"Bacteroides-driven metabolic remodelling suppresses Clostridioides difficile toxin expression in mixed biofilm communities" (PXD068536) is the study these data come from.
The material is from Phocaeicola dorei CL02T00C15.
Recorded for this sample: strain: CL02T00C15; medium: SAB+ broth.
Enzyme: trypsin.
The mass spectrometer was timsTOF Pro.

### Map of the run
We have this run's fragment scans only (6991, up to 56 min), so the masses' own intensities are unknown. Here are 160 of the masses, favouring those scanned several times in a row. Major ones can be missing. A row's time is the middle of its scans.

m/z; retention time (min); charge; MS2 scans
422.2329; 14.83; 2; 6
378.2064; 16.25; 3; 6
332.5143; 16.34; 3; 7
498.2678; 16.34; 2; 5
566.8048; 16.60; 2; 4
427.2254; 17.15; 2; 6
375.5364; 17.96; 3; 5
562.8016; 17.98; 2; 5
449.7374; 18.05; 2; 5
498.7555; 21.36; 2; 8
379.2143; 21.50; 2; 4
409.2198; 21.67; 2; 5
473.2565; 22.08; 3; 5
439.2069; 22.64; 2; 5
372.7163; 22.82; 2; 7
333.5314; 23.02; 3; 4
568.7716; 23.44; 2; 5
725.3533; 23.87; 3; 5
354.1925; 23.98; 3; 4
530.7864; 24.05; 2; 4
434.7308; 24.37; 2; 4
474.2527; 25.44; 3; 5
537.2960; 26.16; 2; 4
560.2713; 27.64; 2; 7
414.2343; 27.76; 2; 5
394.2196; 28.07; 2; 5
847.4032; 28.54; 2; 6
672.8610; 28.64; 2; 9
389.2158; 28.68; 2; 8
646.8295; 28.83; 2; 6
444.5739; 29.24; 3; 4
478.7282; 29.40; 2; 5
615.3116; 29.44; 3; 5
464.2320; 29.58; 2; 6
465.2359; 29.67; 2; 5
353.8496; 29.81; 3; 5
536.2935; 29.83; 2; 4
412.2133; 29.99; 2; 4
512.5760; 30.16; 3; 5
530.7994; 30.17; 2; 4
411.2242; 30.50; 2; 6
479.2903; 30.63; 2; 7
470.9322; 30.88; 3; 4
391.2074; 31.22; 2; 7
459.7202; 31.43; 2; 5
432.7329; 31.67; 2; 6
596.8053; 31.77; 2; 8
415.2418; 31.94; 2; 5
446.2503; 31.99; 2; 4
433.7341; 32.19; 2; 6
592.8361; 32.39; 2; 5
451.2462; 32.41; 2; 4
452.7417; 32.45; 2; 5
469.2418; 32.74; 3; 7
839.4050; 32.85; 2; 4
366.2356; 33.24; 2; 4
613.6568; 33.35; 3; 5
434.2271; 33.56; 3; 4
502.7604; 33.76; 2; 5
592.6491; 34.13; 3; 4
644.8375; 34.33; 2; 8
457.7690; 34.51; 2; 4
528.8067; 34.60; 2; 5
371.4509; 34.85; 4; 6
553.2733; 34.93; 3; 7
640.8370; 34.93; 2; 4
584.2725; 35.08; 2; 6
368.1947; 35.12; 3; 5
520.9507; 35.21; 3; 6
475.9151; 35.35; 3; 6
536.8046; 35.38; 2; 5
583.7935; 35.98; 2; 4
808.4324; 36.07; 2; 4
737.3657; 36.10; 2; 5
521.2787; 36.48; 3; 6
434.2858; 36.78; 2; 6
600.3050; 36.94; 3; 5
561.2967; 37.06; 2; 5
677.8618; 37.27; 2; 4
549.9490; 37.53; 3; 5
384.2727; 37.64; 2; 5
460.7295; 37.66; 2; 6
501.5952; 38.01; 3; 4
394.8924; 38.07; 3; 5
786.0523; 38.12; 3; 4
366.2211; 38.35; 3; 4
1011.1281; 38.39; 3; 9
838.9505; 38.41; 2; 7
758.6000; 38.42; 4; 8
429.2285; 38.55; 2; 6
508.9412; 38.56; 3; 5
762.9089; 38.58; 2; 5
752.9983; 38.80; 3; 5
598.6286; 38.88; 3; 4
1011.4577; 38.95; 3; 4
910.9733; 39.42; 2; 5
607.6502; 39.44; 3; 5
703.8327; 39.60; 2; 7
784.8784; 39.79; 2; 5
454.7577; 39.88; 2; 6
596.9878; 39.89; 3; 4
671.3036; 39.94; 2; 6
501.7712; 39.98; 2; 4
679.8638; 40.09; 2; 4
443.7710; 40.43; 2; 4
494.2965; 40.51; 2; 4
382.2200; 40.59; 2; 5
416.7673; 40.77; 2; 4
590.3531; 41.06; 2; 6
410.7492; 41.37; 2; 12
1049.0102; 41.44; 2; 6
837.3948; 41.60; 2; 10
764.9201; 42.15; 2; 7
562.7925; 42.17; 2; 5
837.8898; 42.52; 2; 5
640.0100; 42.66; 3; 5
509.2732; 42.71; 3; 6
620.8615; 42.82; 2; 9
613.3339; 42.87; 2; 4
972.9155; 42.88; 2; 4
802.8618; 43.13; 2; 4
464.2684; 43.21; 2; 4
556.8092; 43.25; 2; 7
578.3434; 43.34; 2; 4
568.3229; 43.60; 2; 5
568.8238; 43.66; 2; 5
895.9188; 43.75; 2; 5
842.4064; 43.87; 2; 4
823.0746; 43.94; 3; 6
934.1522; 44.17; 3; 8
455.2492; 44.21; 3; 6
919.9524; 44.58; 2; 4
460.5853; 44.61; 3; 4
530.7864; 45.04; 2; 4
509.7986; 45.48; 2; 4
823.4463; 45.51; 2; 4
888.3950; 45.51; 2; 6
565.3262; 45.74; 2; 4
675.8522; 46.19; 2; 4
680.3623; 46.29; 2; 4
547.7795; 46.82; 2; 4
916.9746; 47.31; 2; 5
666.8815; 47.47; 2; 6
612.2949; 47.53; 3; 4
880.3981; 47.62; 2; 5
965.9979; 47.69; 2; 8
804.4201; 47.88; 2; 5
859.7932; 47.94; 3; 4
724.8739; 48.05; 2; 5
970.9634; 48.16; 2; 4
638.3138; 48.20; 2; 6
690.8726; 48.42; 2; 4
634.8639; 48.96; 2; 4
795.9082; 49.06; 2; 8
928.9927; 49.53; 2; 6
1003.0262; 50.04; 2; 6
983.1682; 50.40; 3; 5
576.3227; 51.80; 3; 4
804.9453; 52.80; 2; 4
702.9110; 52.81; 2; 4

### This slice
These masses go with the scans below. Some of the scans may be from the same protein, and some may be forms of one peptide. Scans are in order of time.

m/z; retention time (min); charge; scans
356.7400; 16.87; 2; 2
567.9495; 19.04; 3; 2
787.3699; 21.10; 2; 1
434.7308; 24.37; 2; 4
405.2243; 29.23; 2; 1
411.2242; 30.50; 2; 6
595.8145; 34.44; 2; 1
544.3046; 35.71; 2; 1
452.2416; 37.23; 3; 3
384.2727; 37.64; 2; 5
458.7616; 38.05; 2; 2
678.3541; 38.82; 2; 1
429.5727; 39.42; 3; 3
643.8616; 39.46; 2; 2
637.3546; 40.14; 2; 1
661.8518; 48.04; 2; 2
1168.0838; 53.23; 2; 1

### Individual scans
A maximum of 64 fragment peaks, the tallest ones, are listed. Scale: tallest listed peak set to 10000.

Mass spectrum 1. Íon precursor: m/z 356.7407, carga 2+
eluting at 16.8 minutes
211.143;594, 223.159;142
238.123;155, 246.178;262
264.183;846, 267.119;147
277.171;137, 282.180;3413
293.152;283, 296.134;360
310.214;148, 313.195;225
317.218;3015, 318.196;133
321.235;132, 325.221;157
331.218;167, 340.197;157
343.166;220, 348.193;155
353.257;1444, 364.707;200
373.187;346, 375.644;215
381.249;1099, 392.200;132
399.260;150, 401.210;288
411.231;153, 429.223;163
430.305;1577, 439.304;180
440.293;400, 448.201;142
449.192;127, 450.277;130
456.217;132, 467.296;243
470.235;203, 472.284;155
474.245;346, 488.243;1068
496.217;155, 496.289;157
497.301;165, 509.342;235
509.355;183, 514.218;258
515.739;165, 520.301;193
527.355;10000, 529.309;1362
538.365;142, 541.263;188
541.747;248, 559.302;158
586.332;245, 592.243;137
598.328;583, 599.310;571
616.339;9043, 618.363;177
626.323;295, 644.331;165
Proposed peptide: GKPIAVK
Conf.: 90%
Also possible: nothing close
Explained peaks: 527.355 = y(5) | 282.180 = PIA internal | 317.218 = y(3) | 430.305 = y(4) | 381.249 = PIAV internal | 264.183 = y(5)++ | 246.178 = y(2) | 467.296 = b(5) | 439.304 = a(5) | 450.277 = b(5)-NH3

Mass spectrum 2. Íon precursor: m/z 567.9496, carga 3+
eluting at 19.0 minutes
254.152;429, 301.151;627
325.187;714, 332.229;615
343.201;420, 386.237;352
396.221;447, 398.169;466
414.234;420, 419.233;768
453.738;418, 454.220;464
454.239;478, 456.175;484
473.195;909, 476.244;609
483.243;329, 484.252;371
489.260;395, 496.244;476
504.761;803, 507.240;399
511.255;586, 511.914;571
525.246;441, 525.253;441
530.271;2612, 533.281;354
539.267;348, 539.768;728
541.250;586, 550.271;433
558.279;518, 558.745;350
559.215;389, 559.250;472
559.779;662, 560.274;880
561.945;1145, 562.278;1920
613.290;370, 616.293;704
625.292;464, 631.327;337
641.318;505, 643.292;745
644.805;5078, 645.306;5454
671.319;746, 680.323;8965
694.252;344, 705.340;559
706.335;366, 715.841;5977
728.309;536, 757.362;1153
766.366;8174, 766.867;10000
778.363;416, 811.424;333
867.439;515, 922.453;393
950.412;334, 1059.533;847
Proposed peptide: GITAAGGDPEKEEDGKK
Conf.: 99%
Also possible: nothing close
Explained peaks: 766.867 = y(15)++ isotope | 680.323 = y(13)++ | 766.366 = y(15)++ | 715.841 = y(14)++ | 645.306 = y(12)++ isotope | 644.805 = y(12)++ | 530.271 = y(9)++ | 562.278 = parent-NH3+++ | 757.362 = y(15)-H2O++ | 561.945 = parent-H2O+++ | 1059.533 = y(9) | 671.319 = y(13)-H2O++ | 325.187 = b(4)-H2O | 616.293 = y(11)++ | 301.151 = DGK internal | 332.229 = y(3) | 705.340 = y(6) | 728.309 = PEKEED internal | 625.292 = b(8)-H2O | 396.221 = b(5)-H2O | 254.152 = b(3)-H2O | 343.201 = b(4) | 414.234 = b(5) | 778.363 = b(16)++ | 386.237 = a(5)

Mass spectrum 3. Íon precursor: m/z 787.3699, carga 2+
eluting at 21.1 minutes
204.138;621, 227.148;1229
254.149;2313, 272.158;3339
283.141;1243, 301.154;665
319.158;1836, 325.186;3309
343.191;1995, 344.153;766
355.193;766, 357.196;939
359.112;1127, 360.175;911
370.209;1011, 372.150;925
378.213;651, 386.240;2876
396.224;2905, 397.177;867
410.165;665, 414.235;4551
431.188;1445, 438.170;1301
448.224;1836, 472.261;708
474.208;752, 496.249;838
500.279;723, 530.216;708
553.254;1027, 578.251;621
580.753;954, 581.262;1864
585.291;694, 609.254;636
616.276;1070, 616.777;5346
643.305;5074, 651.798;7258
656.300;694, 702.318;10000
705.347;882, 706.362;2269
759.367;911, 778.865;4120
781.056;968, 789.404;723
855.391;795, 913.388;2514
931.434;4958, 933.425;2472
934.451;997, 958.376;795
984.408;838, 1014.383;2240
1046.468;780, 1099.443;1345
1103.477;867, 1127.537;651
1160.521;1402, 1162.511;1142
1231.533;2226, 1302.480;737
Against scan 2, the neutral mass is about 128.10 Da lighter. The peaks in common include scan 2's b(5). Moved by the same mass, divided by the ion's charge: that scan's y(9) to 931.434 (y(8) here), y(12)++ to 580.753 (y(11)++ here), y(13)++ to 616.276 (y(12)++ here), y(14)++ to 651.798 (y(13)++ here), y(15)++ to 702.318 (y(14)++ here).
Proposed peptide: GITAAGGDPEKEEDGK
Conf.: 99%
Also possible: nothing close
Explained peaks: 702.318 = y(14)++ | 651.798 = y(13)++ | 643.305 = b(8) | 931.434 = y(8) | 414.235 = b(5) | 778.865 = parent-NH3++ | 272.158 = b(3) | 325.186 = b(4)-H2O | 396.224 = b(5)-H2O | 386.240 = a(5) | 254.149 = b(3)-H2O | 1231.533 = y(12) | 319.158 = y(3) | 1160.521 = y(11) | 616.276 = y(12)++ | 580.753 = y(11)++ | 705.347 = y(6) | 1103.477 = y(10) | 1046.468 = y(9) | 301.154 = y(3)-H2O | 204.138 = y(2)

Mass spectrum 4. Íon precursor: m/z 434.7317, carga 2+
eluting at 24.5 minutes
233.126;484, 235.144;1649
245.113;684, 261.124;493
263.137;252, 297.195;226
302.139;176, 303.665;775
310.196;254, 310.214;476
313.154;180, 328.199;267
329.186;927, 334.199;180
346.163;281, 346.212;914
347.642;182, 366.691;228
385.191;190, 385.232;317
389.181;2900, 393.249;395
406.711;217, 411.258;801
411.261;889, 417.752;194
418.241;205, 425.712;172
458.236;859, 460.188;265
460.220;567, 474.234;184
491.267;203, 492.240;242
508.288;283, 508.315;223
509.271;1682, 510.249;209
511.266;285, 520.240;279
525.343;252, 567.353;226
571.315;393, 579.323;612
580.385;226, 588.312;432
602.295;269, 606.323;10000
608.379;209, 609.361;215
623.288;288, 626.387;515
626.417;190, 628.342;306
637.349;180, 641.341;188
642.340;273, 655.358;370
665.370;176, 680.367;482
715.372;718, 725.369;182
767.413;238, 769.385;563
Proposed peptide: TSTAYLGR
Conf.: 90%
Also possible: nothing close
Explained peaks: 579.323 = y(5) | 680.367 = y(6) | 508.288 = y(4) | 328.199 = y(3)-NH3 | 767.413 = y(7) | 491.267 = y(4)-NH3

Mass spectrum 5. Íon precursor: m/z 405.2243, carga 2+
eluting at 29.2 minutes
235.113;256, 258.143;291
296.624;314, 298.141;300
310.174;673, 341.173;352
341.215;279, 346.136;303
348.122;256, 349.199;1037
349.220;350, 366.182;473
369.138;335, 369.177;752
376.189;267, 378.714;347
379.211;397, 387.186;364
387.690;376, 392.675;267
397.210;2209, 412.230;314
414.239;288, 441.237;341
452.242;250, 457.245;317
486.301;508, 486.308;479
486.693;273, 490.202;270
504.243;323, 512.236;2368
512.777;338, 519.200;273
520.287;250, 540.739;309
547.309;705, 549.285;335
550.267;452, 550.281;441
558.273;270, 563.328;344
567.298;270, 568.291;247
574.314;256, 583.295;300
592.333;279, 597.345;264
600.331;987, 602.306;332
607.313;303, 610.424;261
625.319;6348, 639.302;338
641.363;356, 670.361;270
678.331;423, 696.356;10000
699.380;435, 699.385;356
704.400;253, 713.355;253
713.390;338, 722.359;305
Proposed peptide: IAIDSYK
Conf.: 99%
Also possible: nothing close
Explained peaks: 696.356 = y(6) | 625.319 = y(5) | 512.236 = y(4) | 397.210 = y(3) | 310.174 = y(2) | 387.186 = AIDS internal | 607.313 = y(5)-H2O

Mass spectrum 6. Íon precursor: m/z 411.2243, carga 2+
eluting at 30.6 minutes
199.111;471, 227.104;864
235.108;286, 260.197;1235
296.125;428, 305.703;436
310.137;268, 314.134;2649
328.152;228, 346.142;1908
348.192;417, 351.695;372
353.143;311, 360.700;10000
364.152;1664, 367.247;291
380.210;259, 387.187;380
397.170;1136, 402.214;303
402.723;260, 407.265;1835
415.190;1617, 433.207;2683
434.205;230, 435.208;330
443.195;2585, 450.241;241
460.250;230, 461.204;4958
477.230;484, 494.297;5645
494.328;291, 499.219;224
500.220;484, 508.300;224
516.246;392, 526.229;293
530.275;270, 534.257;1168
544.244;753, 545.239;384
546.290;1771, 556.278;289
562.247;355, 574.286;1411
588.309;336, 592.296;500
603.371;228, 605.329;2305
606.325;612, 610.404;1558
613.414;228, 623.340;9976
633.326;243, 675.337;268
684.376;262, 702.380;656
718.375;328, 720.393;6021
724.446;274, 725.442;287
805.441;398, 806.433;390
Proposed peptide: TPESFIK
Conf.: 99%
Also possible: nothing close
Explained peaks: 360.700 = y(6)++ | 623.340 = y(5) | 720.393 = y(6) | 494.297 = y(4) | 461.204 = PESF internal | 314.134 = PES internal | 605.329 = y(5)-H2O | 346.142 = ESF-H2O internal | 407.265 = y(3) | 364.152 = ESF internal | 574.286 = PESFI internal | 260.197 = y(2) | 534.257 = a(5) | 397.170 = b(4)-H2O | 227.104 = PE internal | 544.244 = b(5)-H2O | 702.380 = y(6)-H2O | 199.111 = b(2) | 296.125 = PES-H2O internal | 348.192 = SFI internal | 351.695 = y(6)-H2O++ | 562.247 = b(5) | 402.214 = parent-H2O++ | 235.108 = SF internal | 310.137 = b(3)-H2O | 675.337 = b(6) | 328.152 = b(3)

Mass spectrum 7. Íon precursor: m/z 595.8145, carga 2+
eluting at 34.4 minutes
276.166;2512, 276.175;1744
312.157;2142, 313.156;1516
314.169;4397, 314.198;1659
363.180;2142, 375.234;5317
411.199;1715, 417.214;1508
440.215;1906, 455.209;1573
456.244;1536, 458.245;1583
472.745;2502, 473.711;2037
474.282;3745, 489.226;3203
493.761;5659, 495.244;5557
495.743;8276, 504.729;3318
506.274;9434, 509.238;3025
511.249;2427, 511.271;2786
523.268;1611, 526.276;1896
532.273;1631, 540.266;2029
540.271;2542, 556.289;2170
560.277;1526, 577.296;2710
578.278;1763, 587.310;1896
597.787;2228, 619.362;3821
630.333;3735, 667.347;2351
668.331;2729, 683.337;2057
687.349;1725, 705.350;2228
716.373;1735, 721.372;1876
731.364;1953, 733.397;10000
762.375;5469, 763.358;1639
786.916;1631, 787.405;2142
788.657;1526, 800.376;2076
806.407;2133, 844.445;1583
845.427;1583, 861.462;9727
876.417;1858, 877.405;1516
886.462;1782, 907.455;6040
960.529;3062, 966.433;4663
Proposed peptide: ETVQNIMVTR
Conf.: 99%
Also possible: nothing close
Explained peaks: 733.397 = y(6) | 861.462 = y(7) | 506.274 = y(4) | 375.234 = y(3) | 619.362 = y(5) | 960.529 = y(8) | 668.331 = b(6)-NH3 | 276.166 = y(2) | 667.347 = b(6)-H2O | 312.157 = b(3)-H2O | 440.215 = b(4)-H2O | 716.373 = y(6)-NH3 | 458.245 = NIMV internal

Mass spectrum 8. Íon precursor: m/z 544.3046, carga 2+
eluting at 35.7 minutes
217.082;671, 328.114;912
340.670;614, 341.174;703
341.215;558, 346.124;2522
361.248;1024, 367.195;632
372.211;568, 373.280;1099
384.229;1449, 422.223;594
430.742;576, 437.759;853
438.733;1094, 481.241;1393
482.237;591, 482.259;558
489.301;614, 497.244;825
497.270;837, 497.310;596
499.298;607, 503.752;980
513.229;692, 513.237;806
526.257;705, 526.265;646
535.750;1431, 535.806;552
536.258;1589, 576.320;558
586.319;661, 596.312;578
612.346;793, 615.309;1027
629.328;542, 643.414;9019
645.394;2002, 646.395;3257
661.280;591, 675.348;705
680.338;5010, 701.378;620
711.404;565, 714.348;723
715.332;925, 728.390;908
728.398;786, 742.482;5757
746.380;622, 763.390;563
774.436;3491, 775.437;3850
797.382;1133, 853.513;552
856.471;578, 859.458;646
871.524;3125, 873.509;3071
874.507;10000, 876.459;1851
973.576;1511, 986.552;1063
Proposed peptide: TDEVGNVLIK
Conf.: 99%
Also possible: nothing close
Explained peaks: 643.414 = y(6) | 742.482 = y(7) | 871.524 = y(8) | 346.124 = b(3) | 373.280 = y(3) | 986.552 = y(9) | 715.332 = b(7) | 328.114 = b(3)-H2O | 217.082 = b(2) | 853.513 = y(8)-H2O
Probable second peptide in the scan: IVVEGVQTLK (2+), giving 489.301 = y(4) | 645.394 = y(6) | 774.436 = y(7) | 873.509 = y(8)

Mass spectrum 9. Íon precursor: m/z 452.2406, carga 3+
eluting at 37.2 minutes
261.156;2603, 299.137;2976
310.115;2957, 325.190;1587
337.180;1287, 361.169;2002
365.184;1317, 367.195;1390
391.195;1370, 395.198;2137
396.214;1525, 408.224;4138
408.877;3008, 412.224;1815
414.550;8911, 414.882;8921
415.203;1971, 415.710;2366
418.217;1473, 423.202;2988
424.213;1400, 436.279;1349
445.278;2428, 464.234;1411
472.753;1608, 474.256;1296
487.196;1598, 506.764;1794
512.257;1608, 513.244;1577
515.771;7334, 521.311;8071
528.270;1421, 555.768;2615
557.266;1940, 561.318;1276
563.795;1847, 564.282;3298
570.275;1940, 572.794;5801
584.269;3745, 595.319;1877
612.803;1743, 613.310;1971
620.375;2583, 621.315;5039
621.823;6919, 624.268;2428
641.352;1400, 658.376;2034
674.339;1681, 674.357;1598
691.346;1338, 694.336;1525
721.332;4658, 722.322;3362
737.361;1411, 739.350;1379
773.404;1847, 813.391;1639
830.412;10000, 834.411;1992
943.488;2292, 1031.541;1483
Proposed peptide: LPNSLGDHIFNK
Conf.: 99%
Also possible: nothing close
Explained peaks: 830.412 = y(7) | 414.882 = y(11)+++ isotope | 414.550 = y(11)+++ | 521.311 = y(4) | 515.771 = y(9)++ | 572.794 = y(10)++ | 621.315 = y(11)++ | 408.224 = y(3) | 584.269 = PNSLGD internal | 564.282 = y(10)-NH3++ | 423.202 = LGDH internal | 299.137 = PNS internal | 310.115 = GDH internal | 261.156 = y(2) | 415.710 = y(7)++ | 943.488 = y(8) | 395.198 = b(4)-NH3 | 658.376 = y(5) | 834.411 = b(8) | 613.310 = y(11)-NH3++ isotope | 563.795 = y(10)-H2O++ | 773.404 = y(6) | 412.224 = b(4) | 506.764 = y(9)-H2O++ | 612.803 = y(11)-NH3++ | 813.391 = y(7)-NH3 | 325.190 = b(3) | 513.244 = DHIF internal | 641.352 = y(5)-NH3 | 391.195 = y(3)-NH3 | 474.256 = b(9)++

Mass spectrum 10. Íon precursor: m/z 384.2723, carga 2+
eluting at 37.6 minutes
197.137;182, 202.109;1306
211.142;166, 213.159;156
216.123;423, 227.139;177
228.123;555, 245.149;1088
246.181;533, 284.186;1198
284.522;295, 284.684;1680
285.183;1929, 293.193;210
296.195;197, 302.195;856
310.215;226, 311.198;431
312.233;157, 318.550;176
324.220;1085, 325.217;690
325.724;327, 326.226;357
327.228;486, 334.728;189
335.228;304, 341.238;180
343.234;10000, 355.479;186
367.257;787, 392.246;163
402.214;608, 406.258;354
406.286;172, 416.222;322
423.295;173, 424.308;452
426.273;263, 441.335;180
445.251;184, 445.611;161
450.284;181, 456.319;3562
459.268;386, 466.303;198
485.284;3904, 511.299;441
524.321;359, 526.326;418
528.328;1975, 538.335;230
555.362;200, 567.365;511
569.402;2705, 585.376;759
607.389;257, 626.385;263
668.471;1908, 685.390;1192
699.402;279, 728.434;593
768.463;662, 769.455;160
Proposed peptide: VVIIPVK
Conf.: 65%
Also possible: VVLIPVK (35%)
Explained peaks (best match): 343.234 = y(3) | 456.319 = y(4) | 569.402 = y(5) | 668.471 = y(6) | 246.181 = y(2) | 326.226 = y(6)-NH3++ | 310.215 = IPV internal | 423.295 = VIIP internal

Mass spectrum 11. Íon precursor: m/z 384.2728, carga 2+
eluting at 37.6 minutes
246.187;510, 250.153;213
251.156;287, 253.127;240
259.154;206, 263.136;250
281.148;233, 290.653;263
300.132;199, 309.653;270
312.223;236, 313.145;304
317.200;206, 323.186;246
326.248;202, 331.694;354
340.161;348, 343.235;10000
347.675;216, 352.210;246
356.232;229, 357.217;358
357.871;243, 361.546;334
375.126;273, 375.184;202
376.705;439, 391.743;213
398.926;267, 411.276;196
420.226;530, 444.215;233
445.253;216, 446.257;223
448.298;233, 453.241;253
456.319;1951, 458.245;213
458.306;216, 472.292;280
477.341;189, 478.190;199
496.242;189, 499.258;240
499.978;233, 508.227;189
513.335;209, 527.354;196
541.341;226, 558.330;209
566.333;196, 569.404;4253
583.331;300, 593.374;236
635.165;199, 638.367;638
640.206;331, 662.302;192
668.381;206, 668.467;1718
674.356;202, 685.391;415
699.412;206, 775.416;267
Proposed peptide: VVIIPVK
Conf.: 65%
Also possible: VVLIPVK (35%)
Explained peaks (best match): 343.235 = y(3) | 569.404 = y(5) | 456.319 = y(4) | 668.467 = y(6)

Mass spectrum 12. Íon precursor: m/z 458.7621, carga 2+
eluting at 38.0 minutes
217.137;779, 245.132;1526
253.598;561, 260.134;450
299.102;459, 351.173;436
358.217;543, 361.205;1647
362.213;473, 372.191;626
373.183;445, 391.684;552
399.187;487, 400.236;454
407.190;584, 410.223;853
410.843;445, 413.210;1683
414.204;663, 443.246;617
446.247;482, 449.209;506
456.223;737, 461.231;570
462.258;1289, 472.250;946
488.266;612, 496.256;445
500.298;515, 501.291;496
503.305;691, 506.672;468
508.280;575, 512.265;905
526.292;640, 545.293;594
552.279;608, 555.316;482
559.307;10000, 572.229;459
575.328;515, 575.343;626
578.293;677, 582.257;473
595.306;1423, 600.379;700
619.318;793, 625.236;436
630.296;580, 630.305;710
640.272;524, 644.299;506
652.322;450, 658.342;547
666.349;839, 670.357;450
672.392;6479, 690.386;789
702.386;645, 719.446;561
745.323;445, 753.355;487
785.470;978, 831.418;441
Proposed peptide: MLIPTVDK
Conf.: 99%
Also possible: nothing close
Explained peaks: 559.307 = y(5) | 672.392 = y(6) | 361.205 = y(3) | 245.132 = b(2) | 462.258 = y(4) | 785.470 = y(7) | 217.137 = a(2) | 358.217 = b(3)

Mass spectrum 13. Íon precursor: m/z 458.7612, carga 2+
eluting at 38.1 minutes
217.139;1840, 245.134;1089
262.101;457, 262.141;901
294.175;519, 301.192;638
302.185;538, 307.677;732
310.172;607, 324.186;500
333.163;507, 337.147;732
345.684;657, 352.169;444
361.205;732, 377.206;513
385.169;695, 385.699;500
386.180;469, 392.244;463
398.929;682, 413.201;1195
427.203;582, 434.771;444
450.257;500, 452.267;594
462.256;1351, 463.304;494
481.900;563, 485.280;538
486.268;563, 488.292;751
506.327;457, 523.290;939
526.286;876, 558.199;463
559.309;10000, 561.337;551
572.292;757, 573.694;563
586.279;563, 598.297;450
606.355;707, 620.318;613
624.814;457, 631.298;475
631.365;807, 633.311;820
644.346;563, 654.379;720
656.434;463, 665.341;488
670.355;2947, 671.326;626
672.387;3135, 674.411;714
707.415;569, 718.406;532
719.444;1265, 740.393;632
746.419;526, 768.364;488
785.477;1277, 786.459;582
The same precursor as scan 12 and at about the same time. Shared peaks include that scan's b(2), y(3), y(4), y(5), y(6) and y(7).
Proposed peptide: MLIPTVDK
Conf.: 99%
Also possible: nothing close
Explained peaks: 559.309 = y(5) | 672.387 = y(6) | 217.139 = a(2) | 462.256 = y(4) | 785.477 = y(7) | 413.201 = PTVD internal | 245.134 = b(2) | 262.141 = y(2) | 361.205 = y(3) | 654.379 = y(6)-H2O | 450.257 = parent-NH3++

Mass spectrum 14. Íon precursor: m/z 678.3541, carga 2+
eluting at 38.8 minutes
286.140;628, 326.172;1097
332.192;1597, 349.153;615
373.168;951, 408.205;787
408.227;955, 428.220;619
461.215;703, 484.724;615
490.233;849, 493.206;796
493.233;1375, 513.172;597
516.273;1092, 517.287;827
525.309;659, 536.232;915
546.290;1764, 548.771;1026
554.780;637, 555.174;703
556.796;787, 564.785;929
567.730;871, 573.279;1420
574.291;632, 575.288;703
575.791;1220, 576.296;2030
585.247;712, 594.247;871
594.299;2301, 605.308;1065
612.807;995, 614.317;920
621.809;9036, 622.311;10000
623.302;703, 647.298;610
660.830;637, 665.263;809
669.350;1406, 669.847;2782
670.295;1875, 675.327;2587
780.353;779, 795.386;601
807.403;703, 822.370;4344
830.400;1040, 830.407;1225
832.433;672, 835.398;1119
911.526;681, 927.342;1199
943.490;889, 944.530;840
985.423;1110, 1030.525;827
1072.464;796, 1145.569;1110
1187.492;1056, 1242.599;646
Against scan 9, the neutral mass is about 0.99 Da heavier. Recurring here: scan 9's y(3), y(7) and y(8). Shifted by that mass, divided by the ion's charge: scan 9's b(8) to 835.398, y(10)++ to 573.279, y(11)++ to 621.809.
Proposed peptide: LPN[Deamidated]SLGDHIFNK
Conf.: 99%
Also possible: nothing close
Explained peaks: 622.311 = y(11)++ isotope | 621.809 = y(11)++ | 669.847 = parent-NH3++ | 573.279 = y(10)++ | 669.350 = parent-H2O++ | 830.407 = y(7) | 835.398 = b(8) | 1145.569 = y(10) | 326.172 = b(3) | 605.308 = b(11)++ | 612.807 = y(11)-H2O++ | 408.227 = y(3) | 943.490 = y(8) | 1030.525 = y(9) | 585.247 = PN[Deamidated]SLGD internal | 807.403 = a(8) | 1242.599 = y(11) | 286.140 = LGD internal

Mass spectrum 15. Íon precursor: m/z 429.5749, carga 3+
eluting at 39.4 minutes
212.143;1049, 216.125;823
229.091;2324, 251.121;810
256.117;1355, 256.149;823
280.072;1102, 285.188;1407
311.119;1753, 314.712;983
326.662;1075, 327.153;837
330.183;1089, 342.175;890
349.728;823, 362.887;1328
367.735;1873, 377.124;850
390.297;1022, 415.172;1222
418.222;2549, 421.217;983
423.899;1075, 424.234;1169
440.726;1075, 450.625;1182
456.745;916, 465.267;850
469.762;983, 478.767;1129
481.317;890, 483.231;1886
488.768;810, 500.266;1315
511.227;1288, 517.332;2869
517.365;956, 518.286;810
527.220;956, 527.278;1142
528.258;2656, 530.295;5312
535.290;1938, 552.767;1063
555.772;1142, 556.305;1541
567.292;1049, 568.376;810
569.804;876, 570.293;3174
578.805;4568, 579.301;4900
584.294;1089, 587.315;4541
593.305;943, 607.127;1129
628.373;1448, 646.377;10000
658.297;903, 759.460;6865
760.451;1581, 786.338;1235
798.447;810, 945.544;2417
Proposed peptide: INNWIEEIKK
Conf.: 99%
Also possible: nothing close
Explained peaks: 646.377 = y(5) | 759.460 = y(6) | 530.295 = y(8)++ | 578.805 = y(9)-NH3++ | 587.315 = y(9)++ | 517.332 = y(4) | 528.258 = b(4) | 945.544 = y(7) | 628.373 = y(5)-H2O | 511.227 = b(4)-NH3 | 415.172 = NNW internal | 424.234 = parent-NH3+++ isotope | 423.899 = parent-NH3+++ | 342.175 = b(3)

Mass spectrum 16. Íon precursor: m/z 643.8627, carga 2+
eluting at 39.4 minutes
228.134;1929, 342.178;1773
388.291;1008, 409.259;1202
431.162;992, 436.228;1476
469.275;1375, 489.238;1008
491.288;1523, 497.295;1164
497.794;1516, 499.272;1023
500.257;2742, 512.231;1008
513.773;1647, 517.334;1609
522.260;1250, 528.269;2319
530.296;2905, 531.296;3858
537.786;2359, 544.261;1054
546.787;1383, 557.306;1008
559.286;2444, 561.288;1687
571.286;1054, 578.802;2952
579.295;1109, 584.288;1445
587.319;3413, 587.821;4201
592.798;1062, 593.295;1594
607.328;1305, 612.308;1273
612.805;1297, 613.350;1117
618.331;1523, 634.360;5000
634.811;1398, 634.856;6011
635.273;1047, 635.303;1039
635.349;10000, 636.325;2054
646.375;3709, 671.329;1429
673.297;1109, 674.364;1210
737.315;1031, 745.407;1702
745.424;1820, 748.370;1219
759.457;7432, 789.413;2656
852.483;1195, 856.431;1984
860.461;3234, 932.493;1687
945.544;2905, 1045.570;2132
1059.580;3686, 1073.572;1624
The same neutral mass as scan 15, at another charge and at about the same time. Shared peaks include scan 15's b(3), y(4), y(5), y(6), y(7), y(8)++ and y(9)++.
Proposed peptide: INNWIEEIKK
Conf.: 99%
Also possible: nothing close
Explained peaks: 635.349 = parent-NH3++ | 759.457 = y(6) | 634.856 = parent-H2O++ | 587.821 = y(9)++ isotope | 646.375 = y(5) | 1059.580 = y(8) | 587.319 = y(9)++ | 578.802 = y(9)-NH3++ | 530.296 = y(8)++ | 945.544 = y(7) | 228.134 = b(2) | 342.178 = b(3) | 517.334 = y(4) | 388.291 = y(3)

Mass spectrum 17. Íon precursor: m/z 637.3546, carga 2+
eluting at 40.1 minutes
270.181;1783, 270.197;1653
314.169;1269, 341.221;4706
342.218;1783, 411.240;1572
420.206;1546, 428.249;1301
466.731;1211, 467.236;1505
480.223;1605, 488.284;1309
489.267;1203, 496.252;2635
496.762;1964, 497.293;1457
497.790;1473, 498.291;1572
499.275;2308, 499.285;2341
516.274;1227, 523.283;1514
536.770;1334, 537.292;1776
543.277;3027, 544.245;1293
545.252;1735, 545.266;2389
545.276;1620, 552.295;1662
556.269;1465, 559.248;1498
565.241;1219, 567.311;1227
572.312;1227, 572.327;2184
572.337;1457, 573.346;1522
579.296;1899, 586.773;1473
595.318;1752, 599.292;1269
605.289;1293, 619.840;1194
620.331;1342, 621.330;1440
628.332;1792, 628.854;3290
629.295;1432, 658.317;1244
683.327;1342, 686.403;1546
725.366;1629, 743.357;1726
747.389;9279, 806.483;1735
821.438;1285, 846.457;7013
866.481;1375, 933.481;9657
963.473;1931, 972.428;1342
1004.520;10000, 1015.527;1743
Proposed peptide: LGVASVDVIDASK
Conf.: 99%
Also possible: nothing close
Explained peaks: 1004.520 = y(10) | 933.481 = y(9) | 747.389 = y(7) | 846.457 = y(8) | 341.221 = b(4) | 270.181 = b(3) | 552.295 = y(11)++ | 420.206 = y(4) | 428.249 = b(5) | 314.169 = VDV internal | 516.274 = y(5)-NH3

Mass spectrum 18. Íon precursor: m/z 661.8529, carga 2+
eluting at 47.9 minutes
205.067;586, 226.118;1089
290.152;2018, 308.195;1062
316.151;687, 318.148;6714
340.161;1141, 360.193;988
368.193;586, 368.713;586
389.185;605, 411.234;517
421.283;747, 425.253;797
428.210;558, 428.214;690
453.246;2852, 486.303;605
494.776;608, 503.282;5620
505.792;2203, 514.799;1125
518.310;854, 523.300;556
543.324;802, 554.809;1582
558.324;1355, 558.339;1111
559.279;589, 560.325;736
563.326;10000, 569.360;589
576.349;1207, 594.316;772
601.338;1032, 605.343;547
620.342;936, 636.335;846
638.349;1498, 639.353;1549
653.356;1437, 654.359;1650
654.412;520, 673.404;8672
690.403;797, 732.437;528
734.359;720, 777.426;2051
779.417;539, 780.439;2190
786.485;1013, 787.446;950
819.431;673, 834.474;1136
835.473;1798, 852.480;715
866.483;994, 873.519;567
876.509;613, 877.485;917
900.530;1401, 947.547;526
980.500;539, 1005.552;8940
Proposed peptide: M[Oxidation]GIPQYVLMVR
Conf.: 90%
Also possible: nothing close
Explained peaks: 1005.552 = y(8) | 318.148 = b(3) | 503.282 = y(8)++ | 780.439 = y(6) | 290.152 = a(3) | 518.310 = y(4) | 205.067 = b(2)

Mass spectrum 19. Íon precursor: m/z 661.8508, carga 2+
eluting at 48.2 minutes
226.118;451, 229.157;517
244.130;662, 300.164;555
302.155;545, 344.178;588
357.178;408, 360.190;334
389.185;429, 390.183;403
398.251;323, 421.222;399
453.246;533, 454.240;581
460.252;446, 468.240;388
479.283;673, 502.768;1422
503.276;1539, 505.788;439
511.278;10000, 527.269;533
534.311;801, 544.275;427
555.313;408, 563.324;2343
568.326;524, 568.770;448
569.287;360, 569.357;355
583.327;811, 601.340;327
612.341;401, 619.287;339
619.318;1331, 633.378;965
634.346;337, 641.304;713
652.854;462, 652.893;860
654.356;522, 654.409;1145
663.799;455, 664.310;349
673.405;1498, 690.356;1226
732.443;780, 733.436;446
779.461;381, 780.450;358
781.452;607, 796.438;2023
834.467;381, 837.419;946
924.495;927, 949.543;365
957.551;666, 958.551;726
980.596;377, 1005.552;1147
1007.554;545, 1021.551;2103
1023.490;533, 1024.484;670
Proposed peptide: MGIPQYVLM[Oxidation]VR
Conf.: 99%
Also possible: nothing close
Explained peaks: 511.278 = y(8)++ | 1021.551 = y(8) | 796.438 = y(6) | 502.768 = y(8)-NH3++ | 633.378 = y(5) | 924.495 = y(7) | 534.311 = y(4) | 732.443 = y(6)-CH4SO | 958.551 = y(8)-CH4SO isotope | 479.283 = y(8)-CH4SO++ | 957.551 = y(8)-CH4SO | 454.240 = y(7)-NH3++ | 302.155 = b(3) | 527.269 = b(5) | 652.854 = parent-H2O++ | 389.185 = PQY internal | 421.222 = y(3)

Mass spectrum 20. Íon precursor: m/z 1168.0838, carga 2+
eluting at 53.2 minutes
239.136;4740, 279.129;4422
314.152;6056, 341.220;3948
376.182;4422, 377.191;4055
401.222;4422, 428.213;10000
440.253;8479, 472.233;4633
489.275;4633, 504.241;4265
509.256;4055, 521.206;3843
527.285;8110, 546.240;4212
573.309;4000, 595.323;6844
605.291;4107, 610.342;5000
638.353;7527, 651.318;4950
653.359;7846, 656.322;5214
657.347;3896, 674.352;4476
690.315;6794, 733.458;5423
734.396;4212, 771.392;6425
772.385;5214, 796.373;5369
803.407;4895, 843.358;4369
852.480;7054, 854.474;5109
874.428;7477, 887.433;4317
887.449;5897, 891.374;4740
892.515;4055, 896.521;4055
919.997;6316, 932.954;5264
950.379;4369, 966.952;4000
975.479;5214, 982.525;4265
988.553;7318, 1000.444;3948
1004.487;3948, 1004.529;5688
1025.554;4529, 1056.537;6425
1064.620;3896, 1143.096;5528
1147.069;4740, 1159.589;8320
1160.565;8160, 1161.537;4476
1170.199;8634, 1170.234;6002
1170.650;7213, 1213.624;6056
Proposed peptide: SPAGIFTEATFPIAEIYNEHK
Conf.: 85%
Also possible: something else (15%)
Explained peaks: 1159.589 = parent-NH3++ | 874.428 = b(9) | 690.315 = y(5) | 1213.624 = y(10) | 975.479 = b(10) | 803.407 = b(8) | 674.352 = b(7) | 509.256 = y(4)-H2O | 573.309 = b(6)

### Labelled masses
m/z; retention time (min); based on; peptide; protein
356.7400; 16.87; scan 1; GKPIAVK; DUF4270 domain-containing protein (A0AAE4LRG6)
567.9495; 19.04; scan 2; GITAAGGDPEKEEDGKK; DUF4270 domain-containing protein (A0AAE4LRG6)
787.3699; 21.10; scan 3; GITAAGGDPEKEEDGK; DUF4270 domain-containing protein (A0AAE4LRG6)
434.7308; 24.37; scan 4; TSTAYLGR; DUF4270 domain-containing protein (A0AAE4LRG6)
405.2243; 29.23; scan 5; IAIDSYK; Cytosol non-specific dipeptidase (A0AA37KN15)
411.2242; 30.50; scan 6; TPESFIK; DUF4270 domain-containing protein (A0AAE4LRG6)
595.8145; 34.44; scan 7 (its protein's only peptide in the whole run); ETVQNIMVTR; zwf (rests on one peptide)
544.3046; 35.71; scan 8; TDEVGNVLIK; Cytosol non-specific dipeptidase (A0AA37KN15)
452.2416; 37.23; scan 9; LPNSLGDHIFNK; DUF4270 domain-containing protein (A0AAE4LRG6)
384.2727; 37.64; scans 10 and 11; VVIIPVK (I or L uncertain); DUF4270 domain-containing protein (A0AAE4LRG6)
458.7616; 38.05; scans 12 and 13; MLIPTVDK; Cytosol non-specific dipeptidase (A0AA37KN15)
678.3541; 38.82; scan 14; LPN[Deamidated]SLGDHIFNK; DUF4270 domain-containing protein (A0AAE4LRG6)
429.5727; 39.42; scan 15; INNWIEEIKK; fldA
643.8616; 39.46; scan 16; INNWIEEIKK; fldA
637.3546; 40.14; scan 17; LGVASVDVIDASK; fldA
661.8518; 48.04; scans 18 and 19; MGIPQYVLM[Oxidation]VR; DUF4270 domain-containing protein (A0AAE4LRG6)
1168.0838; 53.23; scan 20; SPAGIFTEATFPIAEIYNEHK; DUF4270 domain-containing protein (A0AAE4LRG6)

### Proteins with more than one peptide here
- Scans 1, 2, 3, 4, 6, 9, 10, 11, 14, 18, 19 and 20: 9 peptides of DUF4270 domain-containing protein (RVH45_03675, A0AAE4LRG6). These scans cover residues 59-66, 151-157, 189-200, 210-216, 298-318, 341-351, 401-417 and 428-434 of its 476 residues.
- Scans 5, 8, 12 and 13: 3 peptides of Cytosol non-specific dipeptidase (CE91St7_26680, A0AA37KN15). These scans cover residues 50-59, 412-418 and 465-472 of its 487 residues.
- Scans 15, 16 and 17: 2 peptides of Flavodoxin (fldA, A0A076INL0). These scans cover residues 26-38 and 156-165 of its 167 residues.